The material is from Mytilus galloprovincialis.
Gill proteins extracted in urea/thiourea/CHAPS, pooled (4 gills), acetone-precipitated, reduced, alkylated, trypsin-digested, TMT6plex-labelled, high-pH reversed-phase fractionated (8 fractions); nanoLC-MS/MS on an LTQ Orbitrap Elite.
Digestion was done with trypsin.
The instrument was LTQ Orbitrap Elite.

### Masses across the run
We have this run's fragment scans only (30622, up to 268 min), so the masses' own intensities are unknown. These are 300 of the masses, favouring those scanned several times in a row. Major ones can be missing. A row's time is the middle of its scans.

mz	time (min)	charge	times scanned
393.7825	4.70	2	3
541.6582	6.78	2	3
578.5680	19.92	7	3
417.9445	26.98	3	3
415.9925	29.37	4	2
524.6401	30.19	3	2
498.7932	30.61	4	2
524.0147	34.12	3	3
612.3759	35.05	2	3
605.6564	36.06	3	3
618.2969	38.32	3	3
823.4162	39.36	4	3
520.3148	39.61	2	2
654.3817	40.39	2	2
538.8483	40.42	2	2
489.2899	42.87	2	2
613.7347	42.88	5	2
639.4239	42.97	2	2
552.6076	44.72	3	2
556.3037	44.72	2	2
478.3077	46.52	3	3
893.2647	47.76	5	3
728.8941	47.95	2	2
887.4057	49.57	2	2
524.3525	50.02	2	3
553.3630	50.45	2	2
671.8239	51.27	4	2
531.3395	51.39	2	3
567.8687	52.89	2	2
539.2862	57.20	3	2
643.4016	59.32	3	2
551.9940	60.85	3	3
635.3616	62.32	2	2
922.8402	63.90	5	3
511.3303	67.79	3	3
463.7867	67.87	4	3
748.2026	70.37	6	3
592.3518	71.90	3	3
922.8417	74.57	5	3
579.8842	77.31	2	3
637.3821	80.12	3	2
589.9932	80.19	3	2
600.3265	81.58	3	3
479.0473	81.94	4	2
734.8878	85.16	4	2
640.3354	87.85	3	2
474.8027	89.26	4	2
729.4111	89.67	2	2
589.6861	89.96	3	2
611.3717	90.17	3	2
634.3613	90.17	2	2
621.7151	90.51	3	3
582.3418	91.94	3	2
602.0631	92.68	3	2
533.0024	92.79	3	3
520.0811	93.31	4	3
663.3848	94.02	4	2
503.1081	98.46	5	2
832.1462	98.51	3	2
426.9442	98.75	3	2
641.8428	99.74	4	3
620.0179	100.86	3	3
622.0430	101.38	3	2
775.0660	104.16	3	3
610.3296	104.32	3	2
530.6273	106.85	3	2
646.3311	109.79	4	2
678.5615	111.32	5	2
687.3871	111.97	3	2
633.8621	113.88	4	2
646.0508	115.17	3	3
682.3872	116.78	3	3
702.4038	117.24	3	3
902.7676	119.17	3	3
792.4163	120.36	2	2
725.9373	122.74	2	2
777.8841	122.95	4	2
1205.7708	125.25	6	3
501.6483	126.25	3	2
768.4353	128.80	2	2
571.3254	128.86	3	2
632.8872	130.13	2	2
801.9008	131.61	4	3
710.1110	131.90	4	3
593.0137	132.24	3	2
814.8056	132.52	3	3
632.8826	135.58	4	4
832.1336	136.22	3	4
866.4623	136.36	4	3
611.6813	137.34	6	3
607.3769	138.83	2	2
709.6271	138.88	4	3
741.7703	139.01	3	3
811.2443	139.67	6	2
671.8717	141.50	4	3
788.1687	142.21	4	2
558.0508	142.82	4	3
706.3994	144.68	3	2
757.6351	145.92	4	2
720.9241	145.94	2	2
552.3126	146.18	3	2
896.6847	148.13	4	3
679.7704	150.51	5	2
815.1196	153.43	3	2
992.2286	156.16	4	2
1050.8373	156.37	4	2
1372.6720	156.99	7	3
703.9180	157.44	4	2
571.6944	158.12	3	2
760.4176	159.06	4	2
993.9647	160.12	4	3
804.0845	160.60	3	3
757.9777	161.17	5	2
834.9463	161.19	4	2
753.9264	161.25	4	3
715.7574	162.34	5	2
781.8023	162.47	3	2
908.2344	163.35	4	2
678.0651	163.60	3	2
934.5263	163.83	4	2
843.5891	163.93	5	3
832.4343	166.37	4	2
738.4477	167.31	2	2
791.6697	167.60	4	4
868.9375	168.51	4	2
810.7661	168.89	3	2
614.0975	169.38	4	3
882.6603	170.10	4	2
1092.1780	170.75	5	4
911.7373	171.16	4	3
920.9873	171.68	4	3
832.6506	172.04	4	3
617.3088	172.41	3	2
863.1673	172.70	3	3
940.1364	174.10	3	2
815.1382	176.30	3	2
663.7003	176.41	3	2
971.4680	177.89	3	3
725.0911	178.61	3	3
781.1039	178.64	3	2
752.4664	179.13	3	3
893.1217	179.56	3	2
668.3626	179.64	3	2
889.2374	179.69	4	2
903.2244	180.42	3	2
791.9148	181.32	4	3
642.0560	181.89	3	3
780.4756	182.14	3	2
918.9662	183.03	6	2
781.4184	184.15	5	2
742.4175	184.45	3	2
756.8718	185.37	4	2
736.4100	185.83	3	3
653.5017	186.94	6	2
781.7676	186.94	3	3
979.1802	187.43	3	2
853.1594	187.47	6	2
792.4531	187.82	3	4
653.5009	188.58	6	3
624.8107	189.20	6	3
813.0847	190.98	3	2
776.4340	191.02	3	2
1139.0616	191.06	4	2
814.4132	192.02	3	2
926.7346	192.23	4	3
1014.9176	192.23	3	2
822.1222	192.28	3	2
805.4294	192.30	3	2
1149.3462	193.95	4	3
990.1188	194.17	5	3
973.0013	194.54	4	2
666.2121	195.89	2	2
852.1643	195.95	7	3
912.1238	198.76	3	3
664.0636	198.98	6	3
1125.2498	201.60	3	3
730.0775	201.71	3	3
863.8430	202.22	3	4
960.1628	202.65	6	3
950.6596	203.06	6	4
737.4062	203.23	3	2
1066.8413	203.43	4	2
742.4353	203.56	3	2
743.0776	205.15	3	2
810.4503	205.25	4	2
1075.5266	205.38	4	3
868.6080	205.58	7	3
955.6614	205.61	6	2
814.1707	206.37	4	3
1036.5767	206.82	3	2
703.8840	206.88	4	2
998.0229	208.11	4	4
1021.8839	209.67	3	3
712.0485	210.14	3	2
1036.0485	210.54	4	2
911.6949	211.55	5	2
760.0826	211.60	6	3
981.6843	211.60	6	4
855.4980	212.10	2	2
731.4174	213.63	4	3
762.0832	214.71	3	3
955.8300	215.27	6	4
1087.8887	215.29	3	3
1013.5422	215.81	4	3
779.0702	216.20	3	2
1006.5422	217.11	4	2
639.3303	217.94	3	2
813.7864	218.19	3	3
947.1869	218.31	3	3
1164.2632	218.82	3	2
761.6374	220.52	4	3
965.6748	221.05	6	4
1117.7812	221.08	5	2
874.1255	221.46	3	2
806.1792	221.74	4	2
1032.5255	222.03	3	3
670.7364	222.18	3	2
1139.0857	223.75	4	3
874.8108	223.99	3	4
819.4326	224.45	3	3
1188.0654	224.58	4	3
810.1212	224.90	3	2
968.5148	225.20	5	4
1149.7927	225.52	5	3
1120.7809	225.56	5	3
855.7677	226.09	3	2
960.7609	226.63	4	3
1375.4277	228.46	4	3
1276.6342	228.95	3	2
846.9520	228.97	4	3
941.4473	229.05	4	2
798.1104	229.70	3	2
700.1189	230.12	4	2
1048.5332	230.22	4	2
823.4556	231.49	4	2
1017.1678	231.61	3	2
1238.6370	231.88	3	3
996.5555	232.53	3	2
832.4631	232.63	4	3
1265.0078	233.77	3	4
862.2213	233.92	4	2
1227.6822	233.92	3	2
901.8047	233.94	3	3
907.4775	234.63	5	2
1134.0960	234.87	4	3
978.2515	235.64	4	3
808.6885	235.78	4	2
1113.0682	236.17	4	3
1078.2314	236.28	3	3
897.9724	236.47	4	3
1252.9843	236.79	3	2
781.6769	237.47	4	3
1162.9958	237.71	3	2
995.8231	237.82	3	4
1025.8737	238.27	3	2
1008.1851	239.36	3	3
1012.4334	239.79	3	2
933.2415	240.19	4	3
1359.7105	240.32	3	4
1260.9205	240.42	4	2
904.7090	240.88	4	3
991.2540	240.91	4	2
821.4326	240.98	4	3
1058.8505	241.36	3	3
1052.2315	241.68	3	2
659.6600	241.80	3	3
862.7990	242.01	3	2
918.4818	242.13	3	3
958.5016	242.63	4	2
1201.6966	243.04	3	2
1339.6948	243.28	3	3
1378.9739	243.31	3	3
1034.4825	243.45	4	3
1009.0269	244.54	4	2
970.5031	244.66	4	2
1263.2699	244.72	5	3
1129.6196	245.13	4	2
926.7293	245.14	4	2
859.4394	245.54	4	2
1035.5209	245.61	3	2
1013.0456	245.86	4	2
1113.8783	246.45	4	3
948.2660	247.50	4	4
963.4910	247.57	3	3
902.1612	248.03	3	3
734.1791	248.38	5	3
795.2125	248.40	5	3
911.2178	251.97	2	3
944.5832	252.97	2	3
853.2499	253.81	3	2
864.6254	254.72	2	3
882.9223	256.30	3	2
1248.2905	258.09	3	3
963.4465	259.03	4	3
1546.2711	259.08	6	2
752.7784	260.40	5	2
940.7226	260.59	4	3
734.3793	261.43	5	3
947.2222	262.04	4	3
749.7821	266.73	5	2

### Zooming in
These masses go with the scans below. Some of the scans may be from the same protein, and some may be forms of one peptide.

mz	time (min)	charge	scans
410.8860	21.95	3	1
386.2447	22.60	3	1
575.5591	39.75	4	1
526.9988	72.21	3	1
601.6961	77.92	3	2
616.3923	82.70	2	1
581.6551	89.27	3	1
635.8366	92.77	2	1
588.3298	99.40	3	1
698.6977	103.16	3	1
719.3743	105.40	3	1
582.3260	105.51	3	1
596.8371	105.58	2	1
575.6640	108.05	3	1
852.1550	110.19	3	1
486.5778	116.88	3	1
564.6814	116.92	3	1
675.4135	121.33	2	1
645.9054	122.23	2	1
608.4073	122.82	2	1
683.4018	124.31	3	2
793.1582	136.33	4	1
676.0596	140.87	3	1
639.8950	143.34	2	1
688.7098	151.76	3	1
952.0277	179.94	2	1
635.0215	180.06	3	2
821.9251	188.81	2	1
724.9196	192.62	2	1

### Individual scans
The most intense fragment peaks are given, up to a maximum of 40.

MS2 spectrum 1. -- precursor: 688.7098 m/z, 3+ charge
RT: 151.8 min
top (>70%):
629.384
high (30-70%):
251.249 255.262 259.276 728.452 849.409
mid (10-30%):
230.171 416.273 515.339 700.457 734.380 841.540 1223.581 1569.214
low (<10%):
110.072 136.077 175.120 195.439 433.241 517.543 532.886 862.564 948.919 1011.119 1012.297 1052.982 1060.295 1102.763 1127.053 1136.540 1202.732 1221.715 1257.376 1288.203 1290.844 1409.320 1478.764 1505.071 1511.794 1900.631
Fragment matches: 175.120 = y1, 230.171 = whole tag, 416.273 = b2, 515.339 = b3, 629.384 = b4, 700.457 = a5, 728.452 = b5, 734.380 = y7, 841.540 = b6, 849.409 = y8, 1223.581 = y12
First choice: [TMT6plex]-SVVNVISSSLDGSTVTNR [0.99]
Protein: WD repeat-containing protein 54 beta-propeller domain-containing protein (MGAL_10B044631, A0A8B6HAV0)

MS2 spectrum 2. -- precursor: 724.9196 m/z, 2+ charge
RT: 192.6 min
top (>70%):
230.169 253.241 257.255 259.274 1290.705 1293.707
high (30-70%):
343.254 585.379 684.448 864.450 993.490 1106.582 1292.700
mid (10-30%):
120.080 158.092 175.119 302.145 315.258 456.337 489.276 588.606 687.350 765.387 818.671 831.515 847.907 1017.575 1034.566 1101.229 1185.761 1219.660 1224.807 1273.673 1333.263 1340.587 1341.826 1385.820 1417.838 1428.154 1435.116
Fragment matches: 120.080 = Imm-F, 158.092 = y1-NH3, 175.119 = y1, 230.169 = whole tag, 302.145 = y3-NH3, 315.258 = a1, 343.254 = b1, 456.337 = b2, 489.276 = y5, 585.379 = b3, 684.448 = b4, 765.387 = y7, 831.515 = b5, 864.450 = y8, 993.490 = y9, 1017.575 = b7, 1106.582 = y10
First choice: [TMT6plex]-LLEVFEGISGR [0.99]
Protein: Dynein heavy chain, axonemal (MGAL_10B040134, A0A8B6GK18)

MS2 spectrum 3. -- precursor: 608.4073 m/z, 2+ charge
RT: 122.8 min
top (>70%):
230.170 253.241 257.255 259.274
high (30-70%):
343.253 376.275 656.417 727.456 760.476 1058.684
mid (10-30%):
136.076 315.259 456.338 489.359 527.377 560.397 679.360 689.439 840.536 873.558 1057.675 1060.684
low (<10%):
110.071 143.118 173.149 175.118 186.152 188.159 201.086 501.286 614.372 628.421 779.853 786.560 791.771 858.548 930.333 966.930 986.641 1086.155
Fragment matches: 230.170 = whole tag, 315.259 = a1, 343.253 = b1, 376.275 = y1, 456.338 = b2, 489.359 = y2, 527.377 = b3, 560.397 = y3, 628.421 = a4, 656.417 = b4, 689.439 = y4, 727.456 = b5, 760.476 = y5, 840.536 = b6, 873.558 = y6
First choice: [TMT6plex]-LIAEAIK[TMT6plex] [0.98]
Protein: Dynein heavy chain, axonemal (MGAL_10B071738, A0A8B6E1I1)

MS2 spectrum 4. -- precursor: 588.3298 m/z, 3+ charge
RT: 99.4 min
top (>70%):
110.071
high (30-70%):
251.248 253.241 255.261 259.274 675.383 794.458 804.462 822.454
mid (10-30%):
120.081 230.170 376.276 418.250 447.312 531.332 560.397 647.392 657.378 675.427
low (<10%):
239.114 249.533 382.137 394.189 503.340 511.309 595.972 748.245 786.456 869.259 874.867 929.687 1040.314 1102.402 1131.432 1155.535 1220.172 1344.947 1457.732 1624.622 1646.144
Fragment matches: 110.071 = Imm-H, 120.081 = Imm-F, 230.170 = whole tag, 376.276 = y1, 382.137 = internal HED, 418.250 = b2, 447.312 = y2, 503.340 = a3, 531.332 = b3, 560.397 = y3, 647.392 = a5, 657.378 = b5-H2O, 675.383 = b5, 675.427 = y4, 786.456 = y5-H2O, 794.458 = a6, 804.462 = y5, 822.454 = b6
First choice: [TMT6plex]-STIGSFHEDLAK[TMT6plex] [0.99]
Protein: Outer dense fiber protein 3 (MGAL_10B080979, A0A8B6DJ12)

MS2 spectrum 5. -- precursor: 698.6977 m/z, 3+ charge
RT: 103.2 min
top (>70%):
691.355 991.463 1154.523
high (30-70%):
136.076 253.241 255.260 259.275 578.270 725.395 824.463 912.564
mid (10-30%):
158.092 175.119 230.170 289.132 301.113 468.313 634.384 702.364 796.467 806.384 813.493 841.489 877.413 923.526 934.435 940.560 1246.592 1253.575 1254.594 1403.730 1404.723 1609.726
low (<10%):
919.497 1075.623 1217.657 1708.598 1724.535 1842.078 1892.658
Fragment matches: 136.076 = Imm-Y, 158.092 = y1-NH3, 175.119 = y1, 230.170 = whole tag, 289.132 = y2-NH3, 301.113 = internal GGAD, 468.313 = b2-NH3, 578.270 = y5, 691.355 = y6, 702.364 = b11++, 725.395 = b4-NH3, 806.384 = y7, 813.493 = a5, 824.463 = b5-NH3, 841.489 = b5, 877.413 = y8, 912.564 = a6, 923.526 = b6-NH3, 934.435 = y9, 940.560 = b6, 991.463 = y10, 1154.523 = y11, 1217.657 = b9, 1253.575 = y12, 1403.730 = b11, 1404.723 = b11 13C, 1609.726 = y15
First choice: [TMT6plex]-VRPC[Carbamidomethyl]VVYGGADIGSQMR [0.99]
Protein: RNA helicase (MGAL_10B055358, A0A8B6C6W9)

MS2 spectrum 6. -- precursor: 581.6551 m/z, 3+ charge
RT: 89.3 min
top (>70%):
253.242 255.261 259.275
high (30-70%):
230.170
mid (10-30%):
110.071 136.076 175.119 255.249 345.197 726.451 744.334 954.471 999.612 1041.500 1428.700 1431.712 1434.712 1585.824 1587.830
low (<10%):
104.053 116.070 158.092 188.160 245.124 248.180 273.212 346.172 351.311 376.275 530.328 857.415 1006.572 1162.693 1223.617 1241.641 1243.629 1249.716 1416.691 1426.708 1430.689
Fragment matches: 104.053 = Imm-M, 136.076 = Imm-Y, 158.092 = y1-NH3, 175.119 = y1, 230.170 = whole tag, 245.124 = y2-NH3, 345.197 = b1, 346.172 = y3-NH3, 744.334 = y6, 857.415 = y7, 954.471 = y8, 999.612 = b5, 1041.500 = y9, 1162.693 = b6, 1249.716 = b7
First choice: [TMT6plex]-DK[TMT6plex]SPLYSMTSR [0.99]
Protein: Outer dense fiber protein 3 (MGAL_10B080979, A0A8B6DJ12)

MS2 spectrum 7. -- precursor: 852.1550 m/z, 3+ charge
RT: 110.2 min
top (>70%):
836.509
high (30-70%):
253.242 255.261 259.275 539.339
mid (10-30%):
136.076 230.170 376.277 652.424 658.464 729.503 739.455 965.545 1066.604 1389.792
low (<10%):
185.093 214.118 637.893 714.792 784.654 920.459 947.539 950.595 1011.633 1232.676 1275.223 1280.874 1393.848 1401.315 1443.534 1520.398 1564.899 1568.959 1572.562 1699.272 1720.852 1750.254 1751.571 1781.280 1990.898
Fragment matches: 136.076 = Imm-Y, 185.093 = internal PS, 214.118 = internal NV, 230.170 = whole tag, 376.277 = y1, 539.339 = y2, 652.424 = y3, 658.464 = b2, 729.503 = b3, 739.455 = y4, 836.509 = y5, 947.539 = y6-H2O, 965.545 = y6, 1011.633 = b7, 1066.604 = y7, 1389.792 = b10
First choice: [TMT6plex]-AK[TMT6plex]APGAGTYNVTEPSIYK[TMT6plex] [0.99]
Protein: Outer dense fiber protein 3 (MGAL_10B080979, A0A8B6DJ12)

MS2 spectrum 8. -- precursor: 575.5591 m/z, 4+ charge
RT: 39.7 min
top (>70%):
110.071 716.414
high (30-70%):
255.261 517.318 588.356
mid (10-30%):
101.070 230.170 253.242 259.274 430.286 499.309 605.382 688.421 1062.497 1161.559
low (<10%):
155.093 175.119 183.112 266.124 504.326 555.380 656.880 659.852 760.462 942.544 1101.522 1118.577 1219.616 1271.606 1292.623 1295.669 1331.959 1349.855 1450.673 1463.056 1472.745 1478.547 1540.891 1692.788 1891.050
Fragment matches: 101.070 = Imm-Q, 110.071 = Imm-H, 175.119 = y1, 230.170 = whole tag, 266.124 = internal QH, 430.286 = b2, 499.309 = b3-H2O, 517.318 = b3, 588.356 = b4, 659.852 = y9++, 688.421 = a5, 716.414 = b5, 760.462 = y4, 1118.577 = y7, 1219.616 = y8
First choice: [TMT6plex]-SLSAQHQVTENDNNK[TMT6plex]R [0.99]
Protein: Uncharacterized protein (MGAL_10B048308, A0A8B6EZ72)

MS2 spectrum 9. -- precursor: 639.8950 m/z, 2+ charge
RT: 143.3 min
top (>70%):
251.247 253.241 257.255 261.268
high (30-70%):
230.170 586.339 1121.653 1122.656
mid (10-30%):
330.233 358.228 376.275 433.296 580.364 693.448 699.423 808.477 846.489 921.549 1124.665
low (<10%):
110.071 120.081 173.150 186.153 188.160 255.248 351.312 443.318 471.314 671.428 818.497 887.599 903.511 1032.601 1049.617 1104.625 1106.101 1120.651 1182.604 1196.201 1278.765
Fragment matches: 120.081 = Imm-F, 230.170 = whole tag, 330.233 = a1, 358.228 = b1, 376.275 = y1, 433.296 = y2, 443.318 = a2, 471.314 = b2, 580.364 = y3, 586.339 = b3, 671.428 = a4, 693.448 = y4, 699.423 = b4, 808.477 = y5, 818.497 = a5, 846.489 = b5, 903.511 = b6
First choice: [TMT6plex]-QLDLFGK[TMT6plex] [0.99]
Protein: Dynein heavy chain, axonemal (MGAL_10B071738, A0A8B6E1I1)

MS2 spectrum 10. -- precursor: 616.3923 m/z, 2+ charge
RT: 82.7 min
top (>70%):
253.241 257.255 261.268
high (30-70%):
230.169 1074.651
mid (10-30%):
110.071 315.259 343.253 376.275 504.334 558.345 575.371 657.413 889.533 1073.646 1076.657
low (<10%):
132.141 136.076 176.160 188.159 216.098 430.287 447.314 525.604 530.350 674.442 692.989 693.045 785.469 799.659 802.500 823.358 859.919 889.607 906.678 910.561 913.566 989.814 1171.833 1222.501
Fragment matches: 230.169 = whole tag, 315.259 = a1, 343.253 = b1, 376.275 = y1, 430.287 = b2, 447.314 = y2, 504.334 = y3, 530.350 = a3, 558.345 = b3, 575.371 = y4, 657.413 = b4, 674.442 = y5, 785.469 = b6, 802.500 = y6, 889.533 = y7
First choice: [TMT6plex]-LSQVAGAK[TMT6plex] [0.99]
Protein: Mitochondria-eating protein C-terminal domain-containing protein (MGAL_10B009600, A0A8B6EX44)

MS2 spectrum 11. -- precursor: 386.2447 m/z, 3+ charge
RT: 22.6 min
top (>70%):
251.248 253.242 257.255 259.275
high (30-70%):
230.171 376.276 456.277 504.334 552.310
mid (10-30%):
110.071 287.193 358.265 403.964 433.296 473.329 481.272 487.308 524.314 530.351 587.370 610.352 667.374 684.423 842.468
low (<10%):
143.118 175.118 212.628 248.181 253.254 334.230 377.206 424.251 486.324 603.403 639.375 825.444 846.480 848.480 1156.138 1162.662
Fragment matches: 230.171 = whole tag, 358.265 = y1-H2O, 376.276 = y1, 456.277 = b2-NH3, 473.329 = y2, 530.351 = y3, 587.370 = y4, 610.352 = b4-NH3, 667.374 = b5-NH3, 684.423 = y5
First choice: [TMT6plex]-SRPGGPK[TMT6plex] [0.99]
Protein: Peptidase S54 rhomboid domain-containing protein (MGAL_10B039153, A0A8B6CLZ0)

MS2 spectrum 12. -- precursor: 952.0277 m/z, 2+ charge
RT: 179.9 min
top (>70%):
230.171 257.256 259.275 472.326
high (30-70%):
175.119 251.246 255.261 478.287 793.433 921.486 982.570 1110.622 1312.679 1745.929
Fragment matches: 175.119 = y1, 230.171 = whole tag, 472.326 = y4, 478.287 = b2, 793.433 = b5, 921.486 = b6, 982.570 = y9, 1110.622 = y10, 1312.679 = y12
First choice: [TMT6plex]-FTISDQPQGIDALLR [0.90]
Protein: Cullin-associated NEDD8-dissociated protein 1 (MGAL_10B048999, A0A8B6GZC3)

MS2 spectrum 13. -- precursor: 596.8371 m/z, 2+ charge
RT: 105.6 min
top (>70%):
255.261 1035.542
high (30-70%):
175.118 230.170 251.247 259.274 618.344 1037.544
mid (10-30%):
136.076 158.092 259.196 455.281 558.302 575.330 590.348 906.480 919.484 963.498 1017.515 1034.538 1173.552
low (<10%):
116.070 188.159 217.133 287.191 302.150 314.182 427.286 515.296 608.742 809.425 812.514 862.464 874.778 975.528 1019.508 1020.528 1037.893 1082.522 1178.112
Fragment matches: 136.076 = Imm-Y, 158.092 = y1-NH3, 175.118 = y1, 230.170 = whole tag, 259.196 = a1, 287.191 = b1, 302.150 = internal PFG, 314.182 = y3-NH3, 427.286 = a3, 455.281 = b3, 558.302 = y5-NH3, 575.330 = y5, 590.348 = a4, 618.344 = b4, 809.425 = y7, 862.464 = b6, 906.480 = y8, 919.484 = b7
First choice: [TMT6plex]-GPAYPFGVR [0.99]
Protein: Outer dense fiber protein 3 (MGAL_10B080979, A0A8B6DJ12)

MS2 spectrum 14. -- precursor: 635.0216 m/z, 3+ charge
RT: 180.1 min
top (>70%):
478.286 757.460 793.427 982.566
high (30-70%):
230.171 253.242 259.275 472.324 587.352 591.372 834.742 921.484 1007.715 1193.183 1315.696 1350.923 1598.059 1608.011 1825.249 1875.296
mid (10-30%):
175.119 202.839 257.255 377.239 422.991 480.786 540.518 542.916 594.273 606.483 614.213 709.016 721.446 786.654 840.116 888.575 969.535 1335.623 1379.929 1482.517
Same neutral mass as scan 12, at another charge and at about the same time. Shared peaks include scan 12's b2, b5, b6, y1, y4 and y9.
Fragment matches: 175.119 = y1, 230.171 = whole tag, 377.239 = b1, 472.324 = y4, 478.286 = b2, 587.352 = y5, 591.372 = b3, 757.460 = y7, 793.427 = b5, 921.484 = b6, 982.566 = y9
First choice: [TMT6plex]-FTISDQPQGIDALLR [0.99]
Protein: Cullin-associated NEDD8-dissociated protein 1 (MGAL_10B048999, A0A8B6GZC3)

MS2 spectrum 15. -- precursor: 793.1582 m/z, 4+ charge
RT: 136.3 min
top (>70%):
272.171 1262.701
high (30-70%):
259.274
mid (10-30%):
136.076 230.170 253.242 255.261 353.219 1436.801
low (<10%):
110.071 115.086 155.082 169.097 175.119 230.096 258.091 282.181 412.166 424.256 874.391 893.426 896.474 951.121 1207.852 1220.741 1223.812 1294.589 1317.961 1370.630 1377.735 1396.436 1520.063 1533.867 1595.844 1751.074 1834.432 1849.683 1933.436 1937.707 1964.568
Fragment matches: 110.071 = Imm-H, 136.076 = Imm-Y, 169.097 = b2, 175.119 = y1, 230.170 = whole tag, 272.171 = y2, 282.181 = b3, 353.219 = b4, 412.166 = internal PGPC[Carbamidomethyl], 424.256 = b5, 1533.867 = y12
First choice: APIAAMYSSPGPC[Carbamidomethyl]YGLPGLVGQK[TMT6plex]THDPR [0.90]
Protein: Outer dense fiber protein 3 (MGAL_10B080979, A0A8B6DJ12)

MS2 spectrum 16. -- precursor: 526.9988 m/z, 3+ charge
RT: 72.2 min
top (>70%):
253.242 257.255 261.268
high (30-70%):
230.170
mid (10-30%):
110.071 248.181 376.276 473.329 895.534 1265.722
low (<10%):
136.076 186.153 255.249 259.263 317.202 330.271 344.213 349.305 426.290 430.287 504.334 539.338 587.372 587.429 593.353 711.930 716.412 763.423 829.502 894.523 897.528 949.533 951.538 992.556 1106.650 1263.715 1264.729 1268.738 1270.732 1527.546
Fragment matches: 136.076 = Imm-Y, 230.170 = whole tag, 376.276 = y1, 473.329 = y2, 587.372 = y3, 587.429 = b1, 593.353 = b6-H2O++, 716.412 = y4, 829.502 = y5, 992.556 = y6, 1106.650 = b5
First choice: [TMT6plex]-K[TMT6plex]YIENPK[TMT6plex] [0.99]
Protein: Dynein heavy chain, axonemal (MGAL_10B071738, A0A8B6E1I1)

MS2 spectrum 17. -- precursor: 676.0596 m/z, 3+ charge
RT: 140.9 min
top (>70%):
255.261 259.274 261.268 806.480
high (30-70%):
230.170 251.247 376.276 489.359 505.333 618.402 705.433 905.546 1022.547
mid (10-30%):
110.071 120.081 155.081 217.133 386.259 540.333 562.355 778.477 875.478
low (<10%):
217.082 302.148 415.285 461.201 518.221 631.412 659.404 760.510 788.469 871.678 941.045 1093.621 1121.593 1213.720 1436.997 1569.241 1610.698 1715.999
Fragment matches: 120.081 = Imm-F, 155.081 = internal GP, 217.082 = internal TD, 230.170 = whole tag, 302.148 = internal GPF, 376.276 = y1, 415.285 = internal K[TMT6plex]G, 461.201 = internal PFTD, 489.359 = y2, 505.333 = b2, 562.355 = b3, 618.402 = y3, 631.412 = a4, 659.404 = b4, 705.433 = y4, 778.477 = a5, 788.469 = b5-H2O, 806.480 = b5, 905.546 = y6, 1022.547 = b7
First choice: FK[TMT6plex]GPFTDVVTSELK[TMT6plex] [0.99]
Protein: Vesicle-associated membrane protein-associated protein A (MGAL_10B083913, A0A8B6H3D0)

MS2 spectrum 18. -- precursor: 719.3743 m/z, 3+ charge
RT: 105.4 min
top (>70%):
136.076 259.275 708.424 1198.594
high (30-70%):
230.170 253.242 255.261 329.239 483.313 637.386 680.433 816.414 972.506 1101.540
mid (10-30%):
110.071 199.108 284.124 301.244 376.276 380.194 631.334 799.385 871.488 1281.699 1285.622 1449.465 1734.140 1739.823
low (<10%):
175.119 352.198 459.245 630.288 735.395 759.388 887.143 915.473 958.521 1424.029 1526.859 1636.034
Fragment matches: 110.071 = Imm-H, 136.076 = Imm-Y, 175.119 = y1, 230.170 = whole tag, 284.124 = internal PEG, 301.244 = a1, 329.239 = b1, 380.194 = y6++, 459.245 = y3, 483.313 = b3, 631.334 = y5, 637.386 = b5, 680.433 = a6, 708.424 = b6, 759.388 = y6, 799.385 = y7-NH3, 816.414 = y7, 871.488 = b7, 915.473 = y8, 958.521 = b8, 972.506 = y9, 1101.540 = y10, 1198.594 = y11, 1285.622 = y12
First choice: [TMT6plex]-VPGPGAYSPEGVGQTAHFR [0.99]
Protein: Outer dense fiber protein 3 (MGAL_10B080979, A0A8B6DJ12)

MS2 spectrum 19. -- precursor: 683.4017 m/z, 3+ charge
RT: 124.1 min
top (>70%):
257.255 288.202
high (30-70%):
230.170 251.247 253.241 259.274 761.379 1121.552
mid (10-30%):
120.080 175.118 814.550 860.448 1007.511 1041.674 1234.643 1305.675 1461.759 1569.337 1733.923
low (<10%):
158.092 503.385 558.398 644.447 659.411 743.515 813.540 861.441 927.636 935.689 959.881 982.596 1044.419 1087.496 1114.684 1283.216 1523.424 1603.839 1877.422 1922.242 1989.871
Fragment matches: 120.080 = Imm-F, 158.092 = y1-NH3, 175.118 = y1, 230.170 = whole tag, 288.202 = y2, 644.447 = b2, 743.515 = b3, 761.379 = y6, 814.550 = b4, 860.448 = y7, 927.636 = b5, 1007.511 = y8, 1041.674 = b6, 1121.552 = y9, 1234.643 = y10, 1305.675 = y11, 1461.759 = y13
First choice: [TMT6plex]-K[TMT6plex]GVAINFVTQEDIR [0.99]
Protein: RNA helicase (MGAL_10B032389, A0A8B6F7Z1)

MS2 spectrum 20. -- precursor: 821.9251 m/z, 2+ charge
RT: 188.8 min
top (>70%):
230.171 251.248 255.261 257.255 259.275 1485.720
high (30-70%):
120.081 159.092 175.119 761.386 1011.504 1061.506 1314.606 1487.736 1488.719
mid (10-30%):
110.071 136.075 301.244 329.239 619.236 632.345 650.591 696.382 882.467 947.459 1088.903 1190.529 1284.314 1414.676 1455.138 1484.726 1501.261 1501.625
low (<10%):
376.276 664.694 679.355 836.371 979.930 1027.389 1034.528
Fragment matches: 120.081 = Imm-F, 159.092 = Imm-W, 175.119 = y1, 230.171 = whole tag, 301.244 = a1, 329.239 = b1, 632.345 = b4, 679.355 = y5-NH3, 696.382 = y5, 761.386 = b5, 882.467 = y6, 947.459 = b6, 1011.504 = y7, 1061.506 = b7, 1314.606 = y10
First choice: [TMT6plex]-VSTDEWNFFLR [0.99]
Protein: Dynein heavy chain, axonemal (MGAL_10B071738, A0A8B6E1I1)

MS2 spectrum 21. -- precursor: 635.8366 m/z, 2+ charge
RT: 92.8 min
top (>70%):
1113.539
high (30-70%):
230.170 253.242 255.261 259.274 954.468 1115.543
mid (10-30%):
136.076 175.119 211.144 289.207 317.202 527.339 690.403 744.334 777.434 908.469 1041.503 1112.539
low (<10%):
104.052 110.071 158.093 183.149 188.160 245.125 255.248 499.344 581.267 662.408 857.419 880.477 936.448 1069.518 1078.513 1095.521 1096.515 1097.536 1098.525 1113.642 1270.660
Relative to scan 6, the neutral mass is about 472.28 Da lighter. Shared peaks include scan 6's y1, y6, y7 and y8. Moved by the same mass: scan 6's b5 to 527.339 (b3 here), b6 to 690.403 (b4 here), b7 to 777.434 (b5 here).
Fragment matches: 104.052 = Imm-M, 136.076 = Imm-Y, 158.093 = y1-NH3, 175.119 = y1, 230.170 = whole tag, 245.125 = y2-NH3, 289.207 = a1, 317.202 = b1, 499.344 = a3, 527.339 = b3, 581.267 = y5, 662.408 = a4, 690.403 = b4, 744.334 = y6, 777.434 = b5, 857.419 = y7, 880.477 = a6, 908.469 = b6, 954.468 = y8, 1270.660 = prec
First choice: [TMT6plex]-SPLYSMTSR [0.99]
Protein: Outer dense fiber protein 3 (MGAL_10B080979, A0A8B6DJ12)

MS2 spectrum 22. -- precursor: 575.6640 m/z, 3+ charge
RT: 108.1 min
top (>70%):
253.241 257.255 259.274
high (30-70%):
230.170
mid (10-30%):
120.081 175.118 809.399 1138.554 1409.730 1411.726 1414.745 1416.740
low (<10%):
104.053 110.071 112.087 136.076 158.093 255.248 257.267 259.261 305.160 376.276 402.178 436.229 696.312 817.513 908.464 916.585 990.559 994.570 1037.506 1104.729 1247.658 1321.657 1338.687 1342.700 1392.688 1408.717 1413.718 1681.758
Fragment matches: 104.053 = Imm-M, 112.087 = Imm-R-NH3, 120.081 = Imm-F, 158.093 = y1-NH3, 175.118 = y1, 230.170 = whole tag, 305.160 = y2-NH3, 436.229 = y3, 696.312 = y5, 809.399 = y6, 817.513 = b3, 908.464 = y7, 916.585 = b4, 1037.506 = y8, 1138.554 = y9
First choice: [TMT6plex]-K[TMT6plex]TEVLMENFR [0.99]
Protein: RuvB-like helicase (MGAL_10B093938, A0A8B6CPS6)

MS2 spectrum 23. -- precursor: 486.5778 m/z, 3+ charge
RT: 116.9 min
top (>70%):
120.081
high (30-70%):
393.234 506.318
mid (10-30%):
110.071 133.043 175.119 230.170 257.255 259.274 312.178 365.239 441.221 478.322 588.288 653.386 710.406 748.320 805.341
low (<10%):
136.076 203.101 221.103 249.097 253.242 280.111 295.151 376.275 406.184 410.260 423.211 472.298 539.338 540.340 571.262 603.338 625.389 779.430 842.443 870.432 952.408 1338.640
Fragment matches: 110.071 = Imm-H, 120.081 = Imm-F, 133.043 = Imm-C(cam), 136.076 = Imm-Y, 175.119 = y1, 230.170 = whole tag, 295.151 = y2-NH3, 312.178 = y2, 365.239 = a1, 393.234 = b1, 423.211 = y3-H2O, 441.221 = y3, 478.322 = a2, 506.318 = b2, 571.262 = y4-NH3, 588.288 = y4, 625.389 = a3, 653.386 = b3, 710.406 = b4, 748.320 = y5, 805.341 = y6, 842.443 = a5, 870.432 = b5, 952.408 = y7
First choice: [TMT6plex]-YIFGC[Carbamidomethyl]FEHR [0.99]
Protein: EF-hand domain-containing protein (MGAL_10B025752, A0A8B6DQY3)

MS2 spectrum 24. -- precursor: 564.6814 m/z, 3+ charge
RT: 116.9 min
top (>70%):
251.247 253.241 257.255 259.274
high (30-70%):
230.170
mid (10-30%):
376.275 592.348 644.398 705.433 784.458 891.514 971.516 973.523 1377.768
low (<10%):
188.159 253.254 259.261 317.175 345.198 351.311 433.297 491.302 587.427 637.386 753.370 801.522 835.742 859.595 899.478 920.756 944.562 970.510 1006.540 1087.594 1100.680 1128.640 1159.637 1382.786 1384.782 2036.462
Fragment matches: 230.170 = whole tag, 376.275 = y1, 491.302 = y2, 587.427 = b1, 592.348 = y3, 705.433 = y4, 801.522 = b3, 891.514 = y5, 1006.540 = y6, 1087.594 = y7-H2O, 1100.680 = b5
First choice: [TMT6plex]-K[TMT6plex]VDWLTDK[TMT6plex] [0.99]
Protein: RNA helicase (MGAL_10B032389, A0A8B6F7Z1)

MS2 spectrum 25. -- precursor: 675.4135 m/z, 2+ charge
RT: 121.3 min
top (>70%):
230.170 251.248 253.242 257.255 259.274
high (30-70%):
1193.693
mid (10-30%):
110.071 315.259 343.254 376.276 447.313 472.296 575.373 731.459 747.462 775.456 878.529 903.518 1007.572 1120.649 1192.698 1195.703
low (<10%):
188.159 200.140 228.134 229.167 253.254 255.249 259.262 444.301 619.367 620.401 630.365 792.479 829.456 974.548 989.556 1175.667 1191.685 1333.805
Fragment matches: 230.170 = whole tag, 315.259 = a1, 343.254 = b1, 376.276 = y1, 444.301 = a2, 447.313 = y2, 472.296 = b2, 575.373 = y3, 619.367 = b3, 731.459 = y5, 747.462 = a5, 775.456 = b5, 878.529 = y6, 903.518 = b6, 974.548 = b7, 989.556 = y7-H2O, 1007.572 = y7
First choice: [TMT6plex]-LEFGVQAK[TMT6plex] [0.99]
Protein: Dynein heavy chain, axonemal (MGAL_10B071738, A0A8B6E1I1)

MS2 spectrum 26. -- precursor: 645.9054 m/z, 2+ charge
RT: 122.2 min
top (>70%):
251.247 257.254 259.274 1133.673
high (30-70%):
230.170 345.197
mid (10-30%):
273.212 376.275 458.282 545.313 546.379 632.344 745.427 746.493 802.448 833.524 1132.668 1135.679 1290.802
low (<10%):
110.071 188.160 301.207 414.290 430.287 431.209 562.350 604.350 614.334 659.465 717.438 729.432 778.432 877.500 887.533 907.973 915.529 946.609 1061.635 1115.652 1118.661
Fragment matches: 230.170 = whole tag, 345.197 = b1, 376.275 = y1, 430.287 = a2, 458.282 = b2, 545.313 = b3, 546.379 = y3, 604.350 = a4, 614.334 = b4-H2O, 632.344 = b4, 659.465 = y4, 745.427 = b5, 746.493 = y5, 802.448 = b6, 833.524 = y6, 887.533 = a7, 915.529 = b7, 946.609 = y7, 1290.802 = prec
First choice: [TMT6plex]-DISSIGLK[TMT6plex] [0.99]
Protein: Cullin-associated NEDD8-dissociated protein 1 (MGAL_10B048999, A0A8B6GZC3)

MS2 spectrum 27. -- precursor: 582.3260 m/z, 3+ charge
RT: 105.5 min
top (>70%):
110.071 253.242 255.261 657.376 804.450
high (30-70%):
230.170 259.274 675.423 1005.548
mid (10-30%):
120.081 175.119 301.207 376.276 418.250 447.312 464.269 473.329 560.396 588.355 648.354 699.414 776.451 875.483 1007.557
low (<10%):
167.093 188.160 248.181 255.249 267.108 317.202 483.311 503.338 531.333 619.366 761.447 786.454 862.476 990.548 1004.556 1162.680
Compared with scan 4, this peptide measures about 18.01 Da lighter. Recurring here: scan 4's b2, b3, y1, y2, y3 and y4. Shifted by that mass: that scan's b5 to 657.376, b6 to 804.450.
Fragment matches: 110.071 = Imm-H, 120.081 = Imm-F, 230.170 = whole tag, 267.108 = internal HE, 317.202 = b1, 376.276 = y1, 418.250 = b2, 447.312 = y2, 503.338 = a3, 531.333 = b3, 560.396 = y3, 588.355 = b4, 657.376 = b5, 675.423 = y4, 776.451 = a6, 786.454 = y5-H2O, 804.450 = b6
First choice: [TMT6plex]-STIGS[Dehydrated]FHEDLAK[TMT6plex] [0.90]
Protein: Outer dense fiber protein 3 (MGAL_10B080979, A0A8B6DJ12)

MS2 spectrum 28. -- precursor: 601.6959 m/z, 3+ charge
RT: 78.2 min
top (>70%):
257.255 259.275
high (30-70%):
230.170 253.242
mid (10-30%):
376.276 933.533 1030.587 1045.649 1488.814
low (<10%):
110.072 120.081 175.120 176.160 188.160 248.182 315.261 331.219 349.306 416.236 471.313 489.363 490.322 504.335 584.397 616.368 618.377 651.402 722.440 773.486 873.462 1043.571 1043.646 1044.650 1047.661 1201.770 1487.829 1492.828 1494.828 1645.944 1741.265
Fragment matches: 120.081 = Imm-F, 230.170 = whole tag, 331.219 = a1, 376.276 = y1, 416.236 = b2, 504.335 = y2, 651.402 = y3, 722.440 = y4, 773.486 = b3, 933.533 = y6, 1030.587 = y7
First choice: [TMT6plex]-EGK[TMT6plex]PPNAFQK[TMT6plex] [0.90]
Protein: Solute carrier family 25 (Mitochondrial oxoglutarate transporter), member 11 (MGAL_10B026919, A0A8B6HFA9)

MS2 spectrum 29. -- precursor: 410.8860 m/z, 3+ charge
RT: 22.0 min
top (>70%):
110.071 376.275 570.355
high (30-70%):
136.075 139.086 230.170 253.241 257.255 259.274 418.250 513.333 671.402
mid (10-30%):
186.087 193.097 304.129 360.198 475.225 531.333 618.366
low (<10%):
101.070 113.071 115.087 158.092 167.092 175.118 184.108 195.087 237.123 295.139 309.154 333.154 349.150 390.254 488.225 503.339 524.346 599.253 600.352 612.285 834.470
Fragment matches: 110.071 = Imm-H, 158.092 = y1-NH3, 175.118 = y1, 230.170 = whole tag, 360.198 = y3, 390.254 = a2, 418.250 = b2, 475.225 = y4, 503.339 = a3, 531.333 = b3, 600.352 = b4-H2O, 612.285 = y5, 618.366 = b4
First choice: [TMT6plex]-TSLSHDANR isolated at M+1 [0.99]
Protein: Dynein heavy chain, axonemal (MGAL_10B040134, A0A8B6GK18)

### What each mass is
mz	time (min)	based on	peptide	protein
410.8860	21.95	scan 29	[TMT6plex]-TSLSHDANR isolated at M+1	Dynein heavy chain, axonemal (A0A8B6GK18)
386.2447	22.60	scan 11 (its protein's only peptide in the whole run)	[TMT6plex]-SRPGGPK[TMT6plex]	Peptidase S54 rhomboid domain-containing protein (A0A8B6CLZ0) (rests on one peptide)
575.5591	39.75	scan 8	[TMT6plex]-SLSAQHQVTENDNNK[TMT6plex]R	Uncharacterized protein (A0A8B6EZ72)
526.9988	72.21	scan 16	[TMT6plex]-K[TMT6plex]YIENPK[TMT6plex]	Dynein heavy chain, axonemal (A0A8B6E1I1)
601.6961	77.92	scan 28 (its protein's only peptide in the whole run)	[TMT6plex]-EGK[TMT6plex]PPNAFQK[TMT6plex]	Solute carrier family 25 (Mitochondrial oxoglutarate transporter), member 11 (A0A8B6HFA9) (rests on one peptide)
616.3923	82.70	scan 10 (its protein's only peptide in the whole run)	[TMT6plex]-LSQVAGAK[TMT6plex]	Mitochondria-eating protein C-terminal domain-containing protein (A0A8B6EX44) (rests on one peptide)
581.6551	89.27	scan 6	[TMT6plex]-DK[TMT6plex]SPLYSMTSR	Outer dense fiber protein 3 (A0A8B6DJ12)
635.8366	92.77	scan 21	[TMT6plex]-SPLYSMTSR	Outer dense fiber protein 3 (A0A8B6DJ12)
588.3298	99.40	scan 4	[TMT6plex]-STIGSFHEDLAK[TMT6plex]	Outer dense fiber protein 3 (A0A8B6DJ12)
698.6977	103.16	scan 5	[TMT6plex]-VRPC[Carbamidomethyl]VVYGGADIGSQMR	RNA helicase (A0A8B6C6W9)
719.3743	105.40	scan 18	[TMT6plex]-VPGPGAYSPEGVGQTAHFR	Outer dense fiber protein 3 (A0A8B6DJ12)
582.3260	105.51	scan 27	[TMT6plex]-STIGS[Dehydrated]FHEDLAK[TMT6plex]	Outer dense fiber protein 3 (A0A8B6DJ12)
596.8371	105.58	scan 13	[TMT6plex]-GPAYPFGVR	Outer dense fiber protein 3 (A0A8B6DJ12)
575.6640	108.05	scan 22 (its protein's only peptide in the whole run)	[TMT6plex]-K[TMT6plex]TEVLMENFR	RuvB-like helicase (A0A8B6CPS6) (rests on one peptide)
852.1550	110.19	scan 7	[TMT6plex]-AK[TMT6plex]APGAGTYNVTEPSIYK[TMT6plex]	Outer dense fiber protein 3 (A0A8B6DJ12)
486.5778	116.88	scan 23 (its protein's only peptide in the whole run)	[TMT6plex]-YIFGC[Carbamidomethyl]FEHR	EF-hand domain-containing protein (A0A8B6DQY3) (rests on one peptide)
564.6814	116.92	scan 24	[TMT6plex]-K[TMT6plex]VDWLTDK[TMT6plex]	RNA helicase (A0A8B6F7Z1)
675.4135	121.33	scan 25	[TMT6plex]-LEFGVQAK[TMT6plex]	Dynein heavy chain, axonemal (A0A8B6E1I1)
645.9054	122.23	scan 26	[TMT6plex]-DISSIGLK[TMT6plex]	Cullin-associated NEDD8-dissociated protein 1 (A0A8B6GZC3)
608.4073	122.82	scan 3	[TMT6plex]-LIAEAIK[TMT6plex]	Dynein heavy chain, axonemal (A0A8B6E1I1)
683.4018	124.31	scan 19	[TMT6plex]-K[TMT6plex]GVAINFVTQEDIR	RNA helicase (A0A8B6F7Z1)
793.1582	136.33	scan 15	APIAAMYSSPGPC[Carbamidomethyl]YGLPGLVGQK[TMT6plex]THDPR	Outer dense fiber protein 3 (A0A8B6DJ12)
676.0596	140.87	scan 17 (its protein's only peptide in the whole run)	FK[TMT6plex]GPFTDVVTSELK[TMT6plex]	Vesicle-associated membrane protein-associated protein A (A0A8B6H3D0) (rests on one peptide)
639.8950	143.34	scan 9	[TMT6plex]-QLDLFGK[TMT6plex]	Dynein heavy chain, axonemal (A0A8B6E1I1)
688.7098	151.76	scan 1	[TMT6plex]-SVVNVISSSLDGSTVTNR	WD repeat-containing protein 54 beta-propeller domain-containing protein (A0A8B6HAV0)
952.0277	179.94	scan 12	[TMT6plex]-FTISDQPQGIDALLR	Cullin-associated NEDD8-dissociated protein 1 (A0A8B6GZC3)
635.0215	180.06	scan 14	[TMT6plex]-FTISDQPQGIDALLR	Cullin-associated NEDD8-dissociated protein 1 (A0A8B6GZC3)
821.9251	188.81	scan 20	[TMT6plex]-VSTDEWNFFLR	Dynein heavy chain, axonemal (A0A8B6E1I1)
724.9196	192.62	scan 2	[TMT6plex]-LLEVFEGISGR	Dynein heavy chain, axonemal (A0A8B6GK18)

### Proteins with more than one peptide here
- Scans 2 and 29: 2 peptides of Dynein heavy chain, axonemal (MGAL_10B040134, A0A8B6GK18). These scans cover residues 26-36 and 1142-1150 of its 5247 residues.
- Scans 3, 9, 16, 20 and 25: 5 peptides of Dynein heavy chain, axonemal (MGAL_10B071738, A0A8B6E1I1). These scans cover residues 1129-1135, 1266-1273, 2866-2872, 3392-3402 and 3597-3603 of its 4170 residues.
- Scans 4, 6, 7, 13, 15, 18, 21 and 27: 7 peptides of Outer dense fiber protein 3 (MGAL_10B080979, A0A8B6DJ12). These scans cover residues 10-37, 43-51, 96-114 and 164-202 of its 252 residues.
- Scans 12, 14 and 26: 2 peptides of Cullin-associated NEDD8-dissociated protein 1 (MGAL_10B048999, A0A8B6GZC3). These scans cover residues 58-65 and 962-976 of its 1203 residues.
- Scans 19 and 24: 2 peptides of RNA helicase (MGAL_10B032389, A0A8B6F7Z1). These scans cover residues 437-444 and 522-535 of its 559 residues.